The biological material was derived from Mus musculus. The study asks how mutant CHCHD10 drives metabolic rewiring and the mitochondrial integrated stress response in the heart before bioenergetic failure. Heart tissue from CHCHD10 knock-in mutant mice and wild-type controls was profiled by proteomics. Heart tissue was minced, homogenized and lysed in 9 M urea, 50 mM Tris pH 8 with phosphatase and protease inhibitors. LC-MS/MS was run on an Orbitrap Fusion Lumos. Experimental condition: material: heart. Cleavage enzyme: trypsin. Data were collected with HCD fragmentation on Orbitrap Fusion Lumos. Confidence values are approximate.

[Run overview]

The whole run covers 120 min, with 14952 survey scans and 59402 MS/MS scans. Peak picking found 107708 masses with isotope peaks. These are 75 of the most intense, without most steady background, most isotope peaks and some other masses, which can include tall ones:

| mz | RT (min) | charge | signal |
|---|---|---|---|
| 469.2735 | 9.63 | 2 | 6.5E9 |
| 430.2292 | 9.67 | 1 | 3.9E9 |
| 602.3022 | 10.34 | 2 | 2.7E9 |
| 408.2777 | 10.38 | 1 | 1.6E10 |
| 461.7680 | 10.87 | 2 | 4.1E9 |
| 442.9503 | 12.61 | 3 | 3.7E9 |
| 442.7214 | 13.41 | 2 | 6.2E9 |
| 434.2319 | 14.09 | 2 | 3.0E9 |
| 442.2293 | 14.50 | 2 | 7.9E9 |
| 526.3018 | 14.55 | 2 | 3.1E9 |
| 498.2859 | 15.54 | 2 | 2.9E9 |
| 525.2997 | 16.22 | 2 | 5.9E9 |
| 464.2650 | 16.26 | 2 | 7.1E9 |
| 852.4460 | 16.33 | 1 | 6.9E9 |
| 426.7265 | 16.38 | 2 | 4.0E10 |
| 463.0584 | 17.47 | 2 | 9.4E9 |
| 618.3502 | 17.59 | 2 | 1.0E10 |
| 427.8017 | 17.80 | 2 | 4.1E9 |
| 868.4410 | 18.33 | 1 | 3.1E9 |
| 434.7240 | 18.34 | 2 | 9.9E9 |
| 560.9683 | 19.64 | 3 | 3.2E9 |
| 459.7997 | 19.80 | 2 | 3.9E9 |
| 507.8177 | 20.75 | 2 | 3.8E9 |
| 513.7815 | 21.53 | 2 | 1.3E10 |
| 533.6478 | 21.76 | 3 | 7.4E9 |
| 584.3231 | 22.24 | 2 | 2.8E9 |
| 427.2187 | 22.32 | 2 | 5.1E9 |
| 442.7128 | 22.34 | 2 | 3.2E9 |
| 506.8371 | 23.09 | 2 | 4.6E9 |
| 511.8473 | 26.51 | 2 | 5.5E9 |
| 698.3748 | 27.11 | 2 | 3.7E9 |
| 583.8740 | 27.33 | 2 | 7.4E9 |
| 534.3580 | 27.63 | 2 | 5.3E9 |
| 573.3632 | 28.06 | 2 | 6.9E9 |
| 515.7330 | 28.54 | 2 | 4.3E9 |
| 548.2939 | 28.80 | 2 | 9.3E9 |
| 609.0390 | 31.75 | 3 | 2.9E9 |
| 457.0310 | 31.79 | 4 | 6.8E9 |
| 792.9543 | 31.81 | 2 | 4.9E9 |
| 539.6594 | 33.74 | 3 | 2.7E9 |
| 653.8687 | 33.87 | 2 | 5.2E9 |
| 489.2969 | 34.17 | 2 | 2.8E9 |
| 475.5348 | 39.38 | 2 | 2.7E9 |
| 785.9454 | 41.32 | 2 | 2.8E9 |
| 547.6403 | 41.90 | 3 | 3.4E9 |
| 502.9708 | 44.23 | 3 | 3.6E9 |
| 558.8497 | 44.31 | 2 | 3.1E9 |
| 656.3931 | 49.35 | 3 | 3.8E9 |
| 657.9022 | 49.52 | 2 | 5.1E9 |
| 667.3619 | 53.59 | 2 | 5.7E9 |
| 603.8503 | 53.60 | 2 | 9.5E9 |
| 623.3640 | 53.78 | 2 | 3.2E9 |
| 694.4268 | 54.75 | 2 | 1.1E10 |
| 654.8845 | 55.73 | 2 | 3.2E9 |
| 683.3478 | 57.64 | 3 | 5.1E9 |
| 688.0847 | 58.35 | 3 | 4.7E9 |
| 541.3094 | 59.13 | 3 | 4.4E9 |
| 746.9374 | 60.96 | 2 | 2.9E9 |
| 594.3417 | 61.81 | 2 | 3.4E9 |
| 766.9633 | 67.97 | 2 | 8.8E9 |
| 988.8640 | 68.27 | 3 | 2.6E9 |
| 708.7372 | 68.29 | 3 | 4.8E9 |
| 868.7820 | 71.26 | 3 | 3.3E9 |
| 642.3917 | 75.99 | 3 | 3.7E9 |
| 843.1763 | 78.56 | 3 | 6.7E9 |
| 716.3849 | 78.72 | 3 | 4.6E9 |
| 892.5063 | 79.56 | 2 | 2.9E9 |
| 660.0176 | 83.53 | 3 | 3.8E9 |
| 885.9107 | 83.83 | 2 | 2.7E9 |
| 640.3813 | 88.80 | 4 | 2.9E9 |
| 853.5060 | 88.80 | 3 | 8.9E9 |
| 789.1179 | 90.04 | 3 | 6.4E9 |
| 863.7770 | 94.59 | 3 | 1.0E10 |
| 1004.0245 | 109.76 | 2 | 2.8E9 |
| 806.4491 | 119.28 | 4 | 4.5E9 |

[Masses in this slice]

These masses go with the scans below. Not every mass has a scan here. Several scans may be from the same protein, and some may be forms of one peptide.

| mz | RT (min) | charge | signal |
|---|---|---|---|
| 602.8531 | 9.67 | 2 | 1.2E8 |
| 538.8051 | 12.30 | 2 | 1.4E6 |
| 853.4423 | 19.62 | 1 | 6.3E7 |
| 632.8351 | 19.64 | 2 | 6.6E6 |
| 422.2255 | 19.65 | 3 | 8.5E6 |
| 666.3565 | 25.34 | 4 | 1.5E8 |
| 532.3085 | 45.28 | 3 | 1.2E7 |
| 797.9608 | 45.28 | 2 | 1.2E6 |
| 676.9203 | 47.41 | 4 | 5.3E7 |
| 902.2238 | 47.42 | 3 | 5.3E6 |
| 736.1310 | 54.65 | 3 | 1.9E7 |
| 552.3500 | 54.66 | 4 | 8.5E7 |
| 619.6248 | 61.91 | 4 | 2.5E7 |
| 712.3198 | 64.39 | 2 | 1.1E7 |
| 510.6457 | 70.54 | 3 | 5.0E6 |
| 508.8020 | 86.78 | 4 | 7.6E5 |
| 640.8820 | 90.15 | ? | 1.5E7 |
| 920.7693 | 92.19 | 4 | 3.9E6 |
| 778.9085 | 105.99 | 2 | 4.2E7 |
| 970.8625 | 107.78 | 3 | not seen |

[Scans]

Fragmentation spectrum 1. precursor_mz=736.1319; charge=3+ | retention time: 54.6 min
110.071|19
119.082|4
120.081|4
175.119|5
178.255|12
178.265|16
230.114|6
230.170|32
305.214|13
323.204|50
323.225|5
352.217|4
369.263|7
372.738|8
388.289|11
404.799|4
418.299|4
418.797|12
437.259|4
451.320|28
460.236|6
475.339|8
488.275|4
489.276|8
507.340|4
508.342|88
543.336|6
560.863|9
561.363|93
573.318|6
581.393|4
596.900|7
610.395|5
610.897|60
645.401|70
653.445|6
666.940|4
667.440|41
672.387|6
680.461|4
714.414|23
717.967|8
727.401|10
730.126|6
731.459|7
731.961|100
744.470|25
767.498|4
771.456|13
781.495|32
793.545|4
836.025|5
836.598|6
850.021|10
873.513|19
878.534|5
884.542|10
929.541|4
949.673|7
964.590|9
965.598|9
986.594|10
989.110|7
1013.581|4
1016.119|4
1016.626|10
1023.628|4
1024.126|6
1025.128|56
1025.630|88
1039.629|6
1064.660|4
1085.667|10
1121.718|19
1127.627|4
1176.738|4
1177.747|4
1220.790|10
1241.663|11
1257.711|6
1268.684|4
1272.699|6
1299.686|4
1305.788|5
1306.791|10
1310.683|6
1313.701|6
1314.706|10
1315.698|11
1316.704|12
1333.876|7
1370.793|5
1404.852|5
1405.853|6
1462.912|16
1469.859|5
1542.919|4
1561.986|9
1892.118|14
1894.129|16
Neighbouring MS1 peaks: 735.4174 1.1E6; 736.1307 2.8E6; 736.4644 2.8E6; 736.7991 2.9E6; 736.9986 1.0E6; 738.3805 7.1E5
First choice: (+304.21)-K(+304.21)VLGDVIEVHGK(+304.21), confident
Peak identities: 110.07 imm. H, 305.21 tag ion, 323.20 y3++, 369.26 b1++, 372.74 y4++, 418.80 b2++, 437.26 y5++, 451.32 y1+, 475.34 b3++, 508.34 y2+, 543.34 y7++, 561.36 b5++, 610.90 b6++, 645.40 y3+, 667.44 b7++, 730.13 precursor-H2O+++, 731.96 b8++, 744.47 y4+, 781.50 b9++, 850.02 b10++, 873.51 y5+, 878.53 b11++, 949.67 b3+, 986.59 y6+, 1085.67 y7+, 1121.72 b5+, 1220.79 b6+, 1257.71 y9+, 1333.88 b7+, 1370.79 y10+, 1462.91 b8+, 1469.86 y11+, 1561.99 b9+

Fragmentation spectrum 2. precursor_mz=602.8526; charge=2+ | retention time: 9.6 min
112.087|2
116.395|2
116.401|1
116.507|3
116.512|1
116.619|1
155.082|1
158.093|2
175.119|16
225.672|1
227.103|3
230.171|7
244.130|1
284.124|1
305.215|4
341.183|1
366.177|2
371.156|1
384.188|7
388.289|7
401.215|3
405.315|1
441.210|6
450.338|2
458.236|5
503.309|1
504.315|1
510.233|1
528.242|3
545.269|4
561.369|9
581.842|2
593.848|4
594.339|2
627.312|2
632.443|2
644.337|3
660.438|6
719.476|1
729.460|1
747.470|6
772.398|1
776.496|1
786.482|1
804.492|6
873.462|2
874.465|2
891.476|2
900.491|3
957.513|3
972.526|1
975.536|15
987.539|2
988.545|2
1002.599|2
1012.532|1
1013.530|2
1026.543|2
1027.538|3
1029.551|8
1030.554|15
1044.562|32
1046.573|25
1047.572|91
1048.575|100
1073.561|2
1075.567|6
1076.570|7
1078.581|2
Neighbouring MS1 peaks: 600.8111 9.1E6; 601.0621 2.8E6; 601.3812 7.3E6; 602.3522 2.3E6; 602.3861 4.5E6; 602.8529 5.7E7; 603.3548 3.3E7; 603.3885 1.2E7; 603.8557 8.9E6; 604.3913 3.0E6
First choice: K(+304.21)QVSGPER, possible / (+304.21)-KQVSGPER, possible
The peaks do not settle the modification site.
Peak identities (best match): 112.09 imm. R-NH3, 158.09 y1-NH3+, 175.12 y1+, 305.22 tag ion, 384.19 y3-NH3+, 401.22 y3+, 405.32 a1+, 441.21 y4-NH3+, 458.24 y4+, 528.24 y5-NH3+, 545.27 y5+, 561.37 b2+, 593.85 precursor-H2O++, 594.34 precursor-NH3++, 627.31 y6-NH3+, 632.44 a3+, 644.34 y6+, 660.44 b3+, 719.48 a4+, 729.46 b4-H2O+, 747.47 b4+, 772.40 y7+, 776.50 a5+, 786.48 b5-H2O+, 804.49 b5+

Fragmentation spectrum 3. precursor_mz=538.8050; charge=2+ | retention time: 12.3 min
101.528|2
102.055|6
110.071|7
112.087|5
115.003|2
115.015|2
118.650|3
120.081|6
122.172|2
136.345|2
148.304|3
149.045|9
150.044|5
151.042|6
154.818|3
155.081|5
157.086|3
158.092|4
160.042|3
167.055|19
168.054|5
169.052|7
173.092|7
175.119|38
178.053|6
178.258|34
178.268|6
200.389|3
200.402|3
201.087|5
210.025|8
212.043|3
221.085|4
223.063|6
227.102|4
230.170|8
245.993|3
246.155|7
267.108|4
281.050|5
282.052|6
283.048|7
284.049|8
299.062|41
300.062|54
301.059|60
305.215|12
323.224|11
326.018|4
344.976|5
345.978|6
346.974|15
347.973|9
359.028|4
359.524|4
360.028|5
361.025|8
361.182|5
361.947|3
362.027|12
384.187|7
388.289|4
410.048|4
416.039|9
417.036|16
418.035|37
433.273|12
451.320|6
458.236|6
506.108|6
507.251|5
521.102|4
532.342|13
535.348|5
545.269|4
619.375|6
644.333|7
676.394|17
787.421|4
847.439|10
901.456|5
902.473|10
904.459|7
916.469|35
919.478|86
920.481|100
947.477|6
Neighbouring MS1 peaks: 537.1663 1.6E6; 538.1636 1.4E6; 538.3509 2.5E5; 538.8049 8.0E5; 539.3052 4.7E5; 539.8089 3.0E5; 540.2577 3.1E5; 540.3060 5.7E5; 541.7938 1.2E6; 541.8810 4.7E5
First choice: (+304.21)-QVSGPER, probable
Peak identities: 102.06 imm. E, 112.09 imm. R-NH3, 158.09 y1-NH3+, 175.12 y1+, 305.22 tag ion, 384.19 y3-NH3+, 433.27 b1+, 458.24 y4+, 532.34 b2+, 545.27 y5+, 619.38 b3+, 644.33 y6+, 676.39 b4+

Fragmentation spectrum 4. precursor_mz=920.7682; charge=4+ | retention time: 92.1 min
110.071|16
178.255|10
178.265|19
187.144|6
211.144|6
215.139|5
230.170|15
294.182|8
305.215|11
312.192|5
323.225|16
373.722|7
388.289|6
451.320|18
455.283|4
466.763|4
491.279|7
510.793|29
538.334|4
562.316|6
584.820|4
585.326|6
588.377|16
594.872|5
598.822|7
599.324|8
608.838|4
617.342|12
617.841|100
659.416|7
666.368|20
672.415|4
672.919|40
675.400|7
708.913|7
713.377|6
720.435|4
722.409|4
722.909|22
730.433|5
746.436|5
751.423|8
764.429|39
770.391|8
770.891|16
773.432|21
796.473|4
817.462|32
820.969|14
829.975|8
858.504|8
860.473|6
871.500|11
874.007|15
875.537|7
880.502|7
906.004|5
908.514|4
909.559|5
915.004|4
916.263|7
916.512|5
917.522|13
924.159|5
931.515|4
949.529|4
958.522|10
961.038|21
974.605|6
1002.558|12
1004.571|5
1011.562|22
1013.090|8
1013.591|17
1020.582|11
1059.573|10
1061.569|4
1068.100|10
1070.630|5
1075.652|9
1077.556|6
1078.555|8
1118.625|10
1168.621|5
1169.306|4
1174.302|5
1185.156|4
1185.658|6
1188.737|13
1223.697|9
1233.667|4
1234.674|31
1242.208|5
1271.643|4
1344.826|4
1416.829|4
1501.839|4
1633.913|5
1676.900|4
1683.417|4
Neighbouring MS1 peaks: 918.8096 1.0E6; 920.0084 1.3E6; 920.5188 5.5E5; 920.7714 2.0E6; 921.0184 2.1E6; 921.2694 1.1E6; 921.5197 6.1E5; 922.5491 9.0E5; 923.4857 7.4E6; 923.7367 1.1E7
First choice: (+304.21)-YRIPADVDPLTITSSLSSDGVLTVNGPRK(+304.21), confident
Peak identities: 187.14 int LT-CO, 211.14 int IP, 215.14 int LT, 294.18 int PLT-H2O, 305.22 tag ion, 312.19 int PLT, 451.32 y1+, 510.79 b6++, 538.33 y7++, 594.87 y8++, 608.84 b8-H2O++, 617.84 b8++, 666.37 b9++, 672.92 y10++, 720.44 b3-NH3+, 722.91 b10++, 730.43 y11++, 764.43 b11-H2O++, 773.43 b11++, 817.46 y13++, 820.97 b12-H2O++, 829.98 b12++, 858.50 y5-NH3+, 871.50 b13-H2O++, 874.01 y14++, 875.54 y5+, 880.50 b13++, 908.51 y15-H2O++, 915.00 b14-H2O++, 916.26 precursor-H2O++++, 916.51 precursor-NH3++++, 917.52 y15++, 958.52 b15-H2O++, 961.04 y16++, 974.61 y6+, 1011.56 y17++, 1020.58 b6+, 1068.10 y18++, 1075.65 y7+, 1118.63 y19++, 1168.62 b19++, 1188.74 y8+, 1223.70 y21++, 1234.67 b8+, 1344.83 y10+, 1633.91 y13+

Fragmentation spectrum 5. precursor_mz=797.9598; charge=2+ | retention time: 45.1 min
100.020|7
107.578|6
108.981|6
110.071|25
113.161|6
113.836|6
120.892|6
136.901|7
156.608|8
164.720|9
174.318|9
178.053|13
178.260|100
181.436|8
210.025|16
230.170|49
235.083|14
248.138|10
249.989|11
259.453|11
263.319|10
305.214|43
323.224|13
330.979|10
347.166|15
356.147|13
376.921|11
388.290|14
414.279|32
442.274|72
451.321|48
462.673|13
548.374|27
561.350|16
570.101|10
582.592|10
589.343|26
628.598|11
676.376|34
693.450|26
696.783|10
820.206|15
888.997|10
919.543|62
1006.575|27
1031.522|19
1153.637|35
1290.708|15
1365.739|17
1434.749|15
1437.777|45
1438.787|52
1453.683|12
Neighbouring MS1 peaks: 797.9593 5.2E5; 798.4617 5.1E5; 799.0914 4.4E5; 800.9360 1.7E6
First choice: (+304.21)-HFSPEELK(+304.21), confident
Peak identities: 110.07 imm. H, 305.21 tag ion, 356.15 int PEE, 414.28 a1+, 442.27 b1+, 451.32 y1+, 561.35 a2+, 589.34 b2+, 676.38 b3+, 693.45 y3+, 919.54 y5+, 1006.58 y6+, 1031.52 b6+, 1153.64 y7+

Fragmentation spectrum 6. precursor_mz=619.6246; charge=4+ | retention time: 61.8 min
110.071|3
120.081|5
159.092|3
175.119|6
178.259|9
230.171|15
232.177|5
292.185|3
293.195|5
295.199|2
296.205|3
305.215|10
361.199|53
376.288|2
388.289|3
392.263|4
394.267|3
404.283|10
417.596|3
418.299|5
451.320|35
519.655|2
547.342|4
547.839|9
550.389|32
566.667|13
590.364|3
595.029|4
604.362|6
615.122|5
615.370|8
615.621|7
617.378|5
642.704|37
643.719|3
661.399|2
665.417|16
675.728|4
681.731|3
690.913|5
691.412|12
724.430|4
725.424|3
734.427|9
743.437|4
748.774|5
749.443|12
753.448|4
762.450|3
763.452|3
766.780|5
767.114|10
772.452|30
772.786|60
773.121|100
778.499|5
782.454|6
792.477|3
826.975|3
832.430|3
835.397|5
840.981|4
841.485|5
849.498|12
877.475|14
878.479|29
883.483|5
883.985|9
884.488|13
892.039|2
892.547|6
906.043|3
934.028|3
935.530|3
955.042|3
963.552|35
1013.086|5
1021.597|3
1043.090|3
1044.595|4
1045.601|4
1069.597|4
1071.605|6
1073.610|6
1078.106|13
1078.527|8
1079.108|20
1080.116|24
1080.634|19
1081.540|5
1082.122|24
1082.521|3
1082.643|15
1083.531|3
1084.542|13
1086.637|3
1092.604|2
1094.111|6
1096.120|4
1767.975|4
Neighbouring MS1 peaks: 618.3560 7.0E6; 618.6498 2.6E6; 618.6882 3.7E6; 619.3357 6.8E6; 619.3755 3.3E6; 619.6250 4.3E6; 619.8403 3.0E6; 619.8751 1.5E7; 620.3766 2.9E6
First choice: (+304.21)-LEK(+304.21)DRFSVNLDVK(+304.21), confident
Peak identities: 120.08 imm. F, 305.22 tag ion, 417.60 b5+++, 418.30 b1+, 451.32 y1+, 547.34 b2+, 547.84 b4++, 550.39 y2+, 566.67 b9+++, 604.36 b10+++, 615.12 precursor-H2O++++, 615.37 precursor-NH3++++, 615.62 precursor-NH3++++ M+1, 617.38 b5-NH3++, 642.70 b11+++, 643.72 y11+++, 665.42 y3+, 675.73 b12+++, 690.91 b6-NH3++, 691.41 y9++, 734.43 b7-NH3++, 778.50 y4+, 792.48 b8++, 840.98 b9-NH3++, 841.49 b9-NH3++ M+1, 849.50 b9++, 892.55 y5+, 906.04 b10++, 955.04 b11-NH3++, 963.55 b11++, 1013.09 b12++

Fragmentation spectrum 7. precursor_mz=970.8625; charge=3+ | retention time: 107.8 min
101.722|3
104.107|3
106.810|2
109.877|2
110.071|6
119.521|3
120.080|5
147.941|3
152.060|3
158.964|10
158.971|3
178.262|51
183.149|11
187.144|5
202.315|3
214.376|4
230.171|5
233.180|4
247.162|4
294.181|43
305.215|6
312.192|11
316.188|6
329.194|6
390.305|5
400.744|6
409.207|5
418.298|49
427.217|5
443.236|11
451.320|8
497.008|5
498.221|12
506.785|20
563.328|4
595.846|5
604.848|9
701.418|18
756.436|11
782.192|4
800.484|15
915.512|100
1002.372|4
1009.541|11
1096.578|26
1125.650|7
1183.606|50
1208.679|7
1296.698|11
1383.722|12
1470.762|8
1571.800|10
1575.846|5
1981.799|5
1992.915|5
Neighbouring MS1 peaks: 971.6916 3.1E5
First choice: (+304.21)-IPADVDPLTITSSLSSD(-18.01)GVLTVNGPR, likely / (+304.21)-IPADVDPLTITSSLSS(-18.01)DGVLTVNGPR, unlikely
The peaks do not settle the modification site.
Peak identities (best match): 294.18 int PLT-H2O, 305.22 tag ion, 312.19 int PLT, 316.19 int TIT, 329.19 y3+, 390.31 a1+, 418.30 b1+, 427.22 int DPLT, 443.24 y4+, 498.22 int PADVD, 701.42 b4+, 756.44 y7+, 800.48 b5+, 915.51 b6+, 1009.54 y10+, 1096.58 y11+, 1125.65 b8+, 1183.61 y12+, 1208.68 b9-H2O+, 1296.70 y13+, 1383.72 y14+, 1470.76 y15+, 1571.80 y16+

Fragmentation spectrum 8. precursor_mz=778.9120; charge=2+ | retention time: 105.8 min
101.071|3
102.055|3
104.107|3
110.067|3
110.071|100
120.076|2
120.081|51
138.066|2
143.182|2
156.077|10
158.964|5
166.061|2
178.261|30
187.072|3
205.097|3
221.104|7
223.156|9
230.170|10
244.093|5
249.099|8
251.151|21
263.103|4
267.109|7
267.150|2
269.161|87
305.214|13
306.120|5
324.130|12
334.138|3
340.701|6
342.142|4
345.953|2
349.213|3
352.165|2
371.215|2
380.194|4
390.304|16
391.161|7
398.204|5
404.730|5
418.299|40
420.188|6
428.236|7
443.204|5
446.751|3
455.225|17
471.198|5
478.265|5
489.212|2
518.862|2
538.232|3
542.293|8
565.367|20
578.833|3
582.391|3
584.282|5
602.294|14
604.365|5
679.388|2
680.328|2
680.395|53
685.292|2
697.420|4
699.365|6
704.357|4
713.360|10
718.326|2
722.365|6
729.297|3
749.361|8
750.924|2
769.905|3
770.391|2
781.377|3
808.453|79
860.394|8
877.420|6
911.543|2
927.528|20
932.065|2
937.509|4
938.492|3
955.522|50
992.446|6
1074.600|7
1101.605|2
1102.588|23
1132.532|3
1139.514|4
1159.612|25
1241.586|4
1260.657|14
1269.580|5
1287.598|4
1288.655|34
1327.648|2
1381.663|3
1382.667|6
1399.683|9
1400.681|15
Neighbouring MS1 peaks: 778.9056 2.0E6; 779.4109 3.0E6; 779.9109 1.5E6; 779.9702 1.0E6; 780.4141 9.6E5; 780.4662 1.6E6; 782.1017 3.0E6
First choice: (+304.21)-LFDQFFGEHL, confident
Peak identities: 101.07 imm. Q, 102.06 imm. E, 110.07 imm. H, 120.08 imm. F, 187.07 int GE, 205.10 int FG, 244.09 int DQ, 249.10 int EH-H2O, 251.15 y2-H2O+, 263.10 int FD, 267.11 int EH, 269.16 y2+, 305.21 tag ion, 306.12 int GEH-H2O, 324.13 int GEH, 334.14 int FGE, 352.17 int FFG, 380.19 y3-H2O+, 390.30 a1+, 391.16 int FDQ, 398.20 y3+, 418.30 b1+, 455.23 y4+, 471.20 int FGEH, 538.23 int FDQF, 565.37 b2+, 584.28 y5-H2O+, 602.29 y5+, 680.40 b3+, 704.36 b9-H2O++, 713.36 b9++, 749.36 y6+, 769.91 precursor-H2O++, 770.39 precursor-NH3++, 808.45 b4+, 860.39 y7-NH3+, 877.42 y7+, 927.53 a5+, 937.51 b5-H2O+, 938.49 b5-NH3+, 955.52 b5+, 992.45 y8+, 1074.60 a6+, 1102.59 b6+, 1139.51 y9+, 1159.61 b7+, 1260.66 a8+, 1288.66 b8+

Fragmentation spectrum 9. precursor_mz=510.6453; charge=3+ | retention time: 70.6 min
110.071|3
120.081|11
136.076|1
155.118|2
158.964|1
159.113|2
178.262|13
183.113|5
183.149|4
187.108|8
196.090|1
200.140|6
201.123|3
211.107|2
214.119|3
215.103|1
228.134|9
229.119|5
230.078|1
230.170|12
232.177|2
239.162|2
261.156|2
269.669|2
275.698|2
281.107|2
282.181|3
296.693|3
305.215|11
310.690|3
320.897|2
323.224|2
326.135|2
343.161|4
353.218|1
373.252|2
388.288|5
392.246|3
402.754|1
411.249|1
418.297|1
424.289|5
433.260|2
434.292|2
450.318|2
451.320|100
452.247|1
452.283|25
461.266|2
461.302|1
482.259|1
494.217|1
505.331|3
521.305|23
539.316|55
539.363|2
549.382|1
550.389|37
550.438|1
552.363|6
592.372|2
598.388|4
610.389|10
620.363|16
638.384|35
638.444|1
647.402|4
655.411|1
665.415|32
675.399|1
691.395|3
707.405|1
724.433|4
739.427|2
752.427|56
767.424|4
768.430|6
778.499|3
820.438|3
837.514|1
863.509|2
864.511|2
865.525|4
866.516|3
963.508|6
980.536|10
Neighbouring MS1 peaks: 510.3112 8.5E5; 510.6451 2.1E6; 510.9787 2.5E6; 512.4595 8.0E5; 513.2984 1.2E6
Against scan 6, the neutral mass is about 945.56 Da lighter. Shared peaks include that scan's y1+, y2+, y3+ and y4+.
First choice: (+304.21)-FSVNLDVK(+304.21), confident
Peak identities: 120.08 imm. F, 159.11 int SV-CO, 187.11 int SV, 200.14 int NL-CO, 201.12 int LD-CO, 214.12 int VN, 215.10 int DV, 228.13 int NL, 229.12 int LD, 275.70 y2++, 305.22 tag ion, 343.16 int NLD, 424.29 a1+, 434.29 y1-NH3+, 451.32 y1+, 452.28 b1+, 521.31 b2-H2O+, 539.32 b2+, 550.39 y2+, 610.39 a3+, 638.38 b3+, 647.40 y3-H2O+, 665.42 y3+, 724.43 a4+, 752.43 b4+, 778.50 y4+, 963.51 b6-NH3+, 980.54 b6+

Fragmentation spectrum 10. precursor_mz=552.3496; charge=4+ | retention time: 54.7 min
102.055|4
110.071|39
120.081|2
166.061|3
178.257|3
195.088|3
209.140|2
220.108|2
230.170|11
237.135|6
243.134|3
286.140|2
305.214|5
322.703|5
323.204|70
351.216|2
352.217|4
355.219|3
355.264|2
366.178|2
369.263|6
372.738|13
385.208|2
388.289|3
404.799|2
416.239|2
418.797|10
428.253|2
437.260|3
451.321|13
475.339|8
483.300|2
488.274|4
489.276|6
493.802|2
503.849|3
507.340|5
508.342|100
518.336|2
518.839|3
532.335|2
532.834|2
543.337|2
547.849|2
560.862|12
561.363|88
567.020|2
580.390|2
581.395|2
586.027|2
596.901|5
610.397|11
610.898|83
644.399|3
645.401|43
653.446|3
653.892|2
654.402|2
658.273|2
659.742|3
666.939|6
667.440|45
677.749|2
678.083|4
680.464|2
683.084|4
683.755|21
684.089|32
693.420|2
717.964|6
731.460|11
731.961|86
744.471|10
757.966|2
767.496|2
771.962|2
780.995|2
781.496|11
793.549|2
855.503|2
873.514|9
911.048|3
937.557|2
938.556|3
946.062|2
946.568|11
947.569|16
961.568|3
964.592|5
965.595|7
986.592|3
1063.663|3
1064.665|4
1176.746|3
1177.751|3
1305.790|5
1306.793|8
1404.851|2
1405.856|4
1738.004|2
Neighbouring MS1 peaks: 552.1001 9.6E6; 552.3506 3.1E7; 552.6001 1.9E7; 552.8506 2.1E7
The same neutral mass as scan 1, at another charge and at about the same time. Shared peaks include that scan's y3+, y3++, y4+, y4++, y5+, y5++, y6+ and y7++.
First choice: (+304.21)-K(+304.21)VLGDVIEVHGK(+304.21), confident
Peak identities: 102.06 imm. E, 110.07 imm. H, 195.09 int HG, 209.14 int VH-CO, 237.14 int VH, 243.13 int IE, 286.14 int LGD, 305.21 tag ion, 323.20 y3++, 366.18 int EVH, 369.26 b1++, 372.74 y4++, 385.21 int VLGD, 418.80 b2++, 428.25 y5-H2O++, 437.26 y5++, 451.32 y1+, 475.34 b3++, 493.80 y6++, 503.85 b4++, 508.34 y2+, 543.34 y7++, 547.85 precursor-H2O++++, 561.36 b5++, 567.02 b10+++, 586.03 b11+++, 610.90 b6++, 645.40 y3+, 667.44 b7++, 731.96 b8++, 744.47 y4+, 781.50 b9++, 855.50 y5-H2O+, 873.51 y5+, 986.59 y6+

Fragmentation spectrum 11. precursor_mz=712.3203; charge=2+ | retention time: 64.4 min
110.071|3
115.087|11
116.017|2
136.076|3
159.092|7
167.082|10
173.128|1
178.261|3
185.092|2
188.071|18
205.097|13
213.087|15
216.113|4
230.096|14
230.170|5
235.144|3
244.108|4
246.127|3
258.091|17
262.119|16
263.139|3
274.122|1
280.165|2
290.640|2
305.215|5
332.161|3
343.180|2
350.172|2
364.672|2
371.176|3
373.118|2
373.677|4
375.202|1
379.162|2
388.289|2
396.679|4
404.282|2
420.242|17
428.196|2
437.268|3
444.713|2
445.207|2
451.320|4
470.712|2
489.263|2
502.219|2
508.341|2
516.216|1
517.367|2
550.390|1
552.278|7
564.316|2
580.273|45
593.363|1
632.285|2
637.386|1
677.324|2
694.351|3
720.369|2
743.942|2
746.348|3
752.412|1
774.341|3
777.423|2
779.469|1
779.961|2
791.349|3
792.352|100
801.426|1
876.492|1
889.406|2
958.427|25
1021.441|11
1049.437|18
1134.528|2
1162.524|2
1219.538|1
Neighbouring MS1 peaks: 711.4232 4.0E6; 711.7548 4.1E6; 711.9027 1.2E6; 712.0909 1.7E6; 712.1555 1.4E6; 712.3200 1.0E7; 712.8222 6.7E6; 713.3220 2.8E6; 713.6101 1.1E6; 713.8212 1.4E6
First choice: (+304.21)-DC(+57.02)PDPC(+57.02)IGW, confident
Peak identities: 159.09 imm. W, 185.09 int PD-CO, 205.10 y1+, 213.09 int PD, 230.10 int C(+57.02)P-CO, 244.11 y2-H2O+, 246.13 int C(+57.02)I-CO, 258.09 int C(+57.02)P, 262.12 y2+, 274.12 int C(+57.02)I, 305.22 tag ion, 371.18 int PC(+57.02)I, 373.12 int C(+57.02)PD, 375.20 y3+, 420.24 b1+, 428.20 int PC(+57.02)IG, 552.28 a2+, 580.27 b2+, 632.29 y5+, 677.32 b3+, 774.34 b4-H2O+, 792.35 b4+, 889.41 b5+, 1021.44 a6+, 1049.44 b6+, 1134.53 a7+, 1162.52 b7+, 1219.54 b8+

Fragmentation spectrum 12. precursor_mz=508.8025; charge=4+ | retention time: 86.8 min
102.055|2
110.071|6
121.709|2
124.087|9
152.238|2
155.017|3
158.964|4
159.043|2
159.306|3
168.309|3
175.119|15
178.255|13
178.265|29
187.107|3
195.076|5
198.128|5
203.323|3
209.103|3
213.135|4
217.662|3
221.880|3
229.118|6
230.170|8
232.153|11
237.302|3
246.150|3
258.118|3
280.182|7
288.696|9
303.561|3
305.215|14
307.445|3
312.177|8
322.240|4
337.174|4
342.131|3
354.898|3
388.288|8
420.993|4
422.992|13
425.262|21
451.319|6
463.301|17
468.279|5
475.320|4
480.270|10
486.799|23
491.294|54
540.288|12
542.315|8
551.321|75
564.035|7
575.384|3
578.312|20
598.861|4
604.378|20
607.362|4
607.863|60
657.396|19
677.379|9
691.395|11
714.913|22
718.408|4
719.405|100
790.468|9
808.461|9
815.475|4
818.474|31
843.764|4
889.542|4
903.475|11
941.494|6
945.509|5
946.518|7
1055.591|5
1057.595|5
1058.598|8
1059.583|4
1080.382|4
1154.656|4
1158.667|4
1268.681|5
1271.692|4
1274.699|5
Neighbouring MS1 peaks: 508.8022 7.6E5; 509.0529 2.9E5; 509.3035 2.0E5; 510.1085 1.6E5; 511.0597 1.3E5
First choice: (+304.21)-WLDVIEK(+304.21)DLHR, confident
Peak identities: 102.06 imm. E, 110.07 imm. H, 175.12 y1+, 213.14 y3++, 229.12 int LD, 305.22 tag ion, 312.18 y2+, 425.26 y3+, 463.30 a1+, 486.80 y5++, 491.29 b1+, 540.29 y4+, 542.32 y6-H2O++, 551.32 y6++, 598.86 y7-H2O++, 604.38 b2+, 607.86 y7++, 657.40 y8++, 677.38 int EK(+304.21)D, 714.91 y9++, 719.41 b3+, 790.47 int IEK(+304.21)D, 818.47 b4+

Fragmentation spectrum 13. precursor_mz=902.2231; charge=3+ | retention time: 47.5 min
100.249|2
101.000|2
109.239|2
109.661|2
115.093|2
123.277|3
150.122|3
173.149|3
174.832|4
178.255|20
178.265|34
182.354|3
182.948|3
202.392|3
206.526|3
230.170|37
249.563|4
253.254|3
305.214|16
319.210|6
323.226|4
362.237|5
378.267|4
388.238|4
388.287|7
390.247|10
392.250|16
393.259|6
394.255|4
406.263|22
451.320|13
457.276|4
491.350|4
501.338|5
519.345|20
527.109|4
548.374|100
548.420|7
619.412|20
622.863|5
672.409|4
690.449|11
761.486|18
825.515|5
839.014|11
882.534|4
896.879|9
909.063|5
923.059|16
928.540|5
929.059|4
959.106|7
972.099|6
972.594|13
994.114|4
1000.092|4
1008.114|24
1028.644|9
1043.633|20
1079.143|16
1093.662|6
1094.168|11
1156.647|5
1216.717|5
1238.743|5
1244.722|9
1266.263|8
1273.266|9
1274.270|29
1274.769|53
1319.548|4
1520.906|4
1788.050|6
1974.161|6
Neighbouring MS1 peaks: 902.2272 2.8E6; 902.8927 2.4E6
First choice: (+304.21)-TIPITREEK(+304.21)PAVAAAPK(+304.21), confident
Peak identities: 305.21 tag ion, 378.27 a1+, 406.26 b1+, 451.32 y1+, 491.35 a2+, 501.34 b2-H2O+, 519.35 b2+, 548.37 y2+, 619.41 y3+, 622.86 b8++, 690.45 y4+, 761.49 y5+, 839.01 b9++, 923.06 b11++, 929.06 y12-H2O++, 972.59 b12++, 1008.11 b13++, 1028.64 y8+, 1043.63 b14++, 1079.14 b15++, 1093.66 y15++, 1094.17 y15++ M+1, 1216.72 a8+, 1244.72 b8+

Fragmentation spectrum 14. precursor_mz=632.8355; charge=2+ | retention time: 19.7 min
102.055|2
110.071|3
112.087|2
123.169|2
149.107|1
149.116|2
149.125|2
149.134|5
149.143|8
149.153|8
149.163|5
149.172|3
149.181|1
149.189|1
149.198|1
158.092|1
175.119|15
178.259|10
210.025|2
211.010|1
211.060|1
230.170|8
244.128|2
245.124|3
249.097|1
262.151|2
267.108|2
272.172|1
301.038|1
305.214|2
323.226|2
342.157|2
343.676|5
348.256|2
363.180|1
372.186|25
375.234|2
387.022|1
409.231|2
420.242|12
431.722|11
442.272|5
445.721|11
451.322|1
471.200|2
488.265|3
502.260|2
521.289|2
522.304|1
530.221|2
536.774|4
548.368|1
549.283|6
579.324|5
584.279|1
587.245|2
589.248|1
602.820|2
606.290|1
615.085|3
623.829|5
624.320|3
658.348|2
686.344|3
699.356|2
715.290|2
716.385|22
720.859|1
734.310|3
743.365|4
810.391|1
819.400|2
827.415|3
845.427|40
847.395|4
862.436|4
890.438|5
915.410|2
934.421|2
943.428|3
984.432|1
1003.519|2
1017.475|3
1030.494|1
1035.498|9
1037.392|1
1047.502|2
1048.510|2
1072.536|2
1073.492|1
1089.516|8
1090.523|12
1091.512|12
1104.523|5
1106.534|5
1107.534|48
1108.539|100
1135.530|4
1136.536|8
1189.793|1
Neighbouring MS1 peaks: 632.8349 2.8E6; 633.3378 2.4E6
First choice: (+304.21)-DEHGFISR, confident
Peak identities: 102.06 imm. E, 110.07 imm. H, 112.09 imm. R-NH3, 158.09 y1-NH3+, 175.12 y1+, 245.12 y2-NH3+, 262.15 y2+, 305.21 tag ion, 342.16 int HGF, 363.18 b4-H2O++, 372.19 b4++, 375.23 y3+, 420.24 b1+, 445.72 b5++, 471.20 int EHGF, 502.26 b6++, 521.29 a2+, 522.30 y4+, 536.77 b7-H2O++, 549.28 b2+, 579.32 y5+, 623.83 precursor-H2O++, 624.32 precursor-NH3++, 658.35 a3+, 686.34 b3+, 699.36 y6-NH3+, 716.39 y6+, 743.37 b4+, 827.42 y7-H2O+, 845.43 y7+, 862.44 a5+, 890.44 b5+, 1003.52 b6+, 1072.54 b7-H2O+

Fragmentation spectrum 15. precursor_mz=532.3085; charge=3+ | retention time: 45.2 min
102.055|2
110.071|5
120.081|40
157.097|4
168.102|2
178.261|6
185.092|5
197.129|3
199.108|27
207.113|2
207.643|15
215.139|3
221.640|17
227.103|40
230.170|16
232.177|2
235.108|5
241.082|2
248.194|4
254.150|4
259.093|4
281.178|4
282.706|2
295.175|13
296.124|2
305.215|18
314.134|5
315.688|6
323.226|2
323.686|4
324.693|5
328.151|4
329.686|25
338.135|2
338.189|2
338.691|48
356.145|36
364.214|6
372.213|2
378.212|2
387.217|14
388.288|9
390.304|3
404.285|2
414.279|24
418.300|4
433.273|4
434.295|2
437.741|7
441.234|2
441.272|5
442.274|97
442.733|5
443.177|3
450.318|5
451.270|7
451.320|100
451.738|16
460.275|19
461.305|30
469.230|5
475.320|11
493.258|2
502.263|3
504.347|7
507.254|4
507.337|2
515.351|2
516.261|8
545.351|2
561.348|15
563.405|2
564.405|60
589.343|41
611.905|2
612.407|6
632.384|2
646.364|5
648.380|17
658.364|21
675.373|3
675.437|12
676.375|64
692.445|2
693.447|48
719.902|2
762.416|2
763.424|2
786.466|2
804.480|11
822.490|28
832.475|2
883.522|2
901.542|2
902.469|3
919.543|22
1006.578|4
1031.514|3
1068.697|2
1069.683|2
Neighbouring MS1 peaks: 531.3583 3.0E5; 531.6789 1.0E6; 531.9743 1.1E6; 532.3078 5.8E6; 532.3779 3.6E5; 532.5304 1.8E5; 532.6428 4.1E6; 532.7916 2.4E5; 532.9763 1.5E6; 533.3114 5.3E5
Same neutral mass as scan 5, at another charge and at about the same time. Shared peaks include that scan's b1+, b2+, b3+, b6+, y1+, y3+, y5+ and y6+.
First choice: (+304.21)-HFSPEELK(+304.21), confident
Peak identities: 102.06 imm. E, 110.07 imm. H, 120.08 imm. F, 157.10 int SP-CO, 185.09 int SP, 199.11 int PE-CO, 207.11 int FS-CO, 221.64 b1++, 227.10 int PE, 235.11 int FS, 241.08 int EE-H2O, 259.09 int EE, 282.71 y2++, 295.18 b2++, 296.12 int SPE-H2O, 305.22 tag ion, 314.13 int SPE, 329.69 b3-H2O++, 338.14 int PEE-H2O, 338.69 b3++, 356.15 int PEE, 378.21 b4-H2O++, 387.22 b4++, 414.28 a1+, 434.30 y1-NH3+, 442.27 b1+, 442.73 b5-H2O++, 443.18 int SPEE, 451.27 y5-H2O++, 451.32 y1+, 451.74 b5++, 460.28 y5++, 469.23 int PEEL, 507.25 b6-H2O++, 516.26 b6++, 561.35 a2+, 564.41 y2+, 589.34 b2+, 648.38 a3+, 658.36 b3-H2O+, 675.44 y3-H2O+, 676.38 b3+, 693.45 y3+, 804.48 y4-H2O+, 822.49 y4+, 902.47 b5+, 919.54 y5+, 1006.58 y6+, 1031.51 b6+

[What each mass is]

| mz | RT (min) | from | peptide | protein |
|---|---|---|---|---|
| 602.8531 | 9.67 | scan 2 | K(+304.21)QVSGPER (site uncertain) | Cryab |
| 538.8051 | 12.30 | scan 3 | (+304.21)-QVSGPER | Cryab |
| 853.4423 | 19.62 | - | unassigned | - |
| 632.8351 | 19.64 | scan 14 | (+304.21)-DEHGFISR | Cryab (or a close relative) |
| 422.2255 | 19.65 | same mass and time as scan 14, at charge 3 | (+304.21)-DEHGFISR | Cryab (or a close relative) |
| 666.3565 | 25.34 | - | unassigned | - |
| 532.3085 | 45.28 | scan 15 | (+304.21)-HFSPEELK(+304.21) | Cryab |
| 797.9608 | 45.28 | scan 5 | (+304.21)-HFSPEELK(+304.21) | Cryab |
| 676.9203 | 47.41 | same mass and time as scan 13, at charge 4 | (+304.21)-TIPITREEK(+304.21)PAVAAAPK(+304.21) | Cryab |
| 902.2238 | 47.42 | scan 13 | (+304.21)-TIPITREEK(+304.21)PAVAAAPK(+304.21) | Cryab |
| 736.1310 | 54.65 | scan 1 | (+304.21)-K(+304.21)VLGDVIEVHGK(+304.21) | Cryab |
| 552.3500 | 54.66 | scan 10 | (+304.21)-K(+304.21)VLGDVIEVHGK(+304.21) | Cryab |
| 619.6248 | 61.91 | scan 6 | (+304.21)-LEK(+304.21)DRFSVNLDVK(+304.21) | Cryab |
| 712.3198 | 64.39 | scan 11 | (+304.21)-DC(+57.02)PDPC(+57.02)IGW | Asah1 |
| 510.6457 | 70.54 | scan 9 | (+304.21)-FSVNLDVK(+304.21) | Cryab |
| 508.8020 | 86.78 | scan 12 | (+304.21)-WLDVIEK(+304.21)DLHR | Tbc1d10b |
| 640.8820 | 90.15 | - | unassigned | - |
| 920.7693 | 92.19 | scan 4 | (+304.21)-YRIPADVDPLTITSSLSSDGVLTVNGPRK(+304.21) | Cryab |
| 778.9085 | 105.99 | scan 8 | (+304.21)-LFDQFFGEHL | Cryab |
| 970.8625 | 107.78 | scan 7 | (+304.21)-IPADVDPLTITSSLSSD(-18.01)GVLTVNGPR (site uncertain) | Cryab |

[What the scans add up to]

- Scans 1, 2, 3, 4, 5, 6, 7, 8, 9, 10, 13, 14 and 15: 11 peptides of Alpha-crystallin B chain (Cryab, P23927). These scans cover residues 23-32, 70-90, 92-103, 109-116 and 122-174 of its 175 residues. 1 of the peptides could also come from a close relative.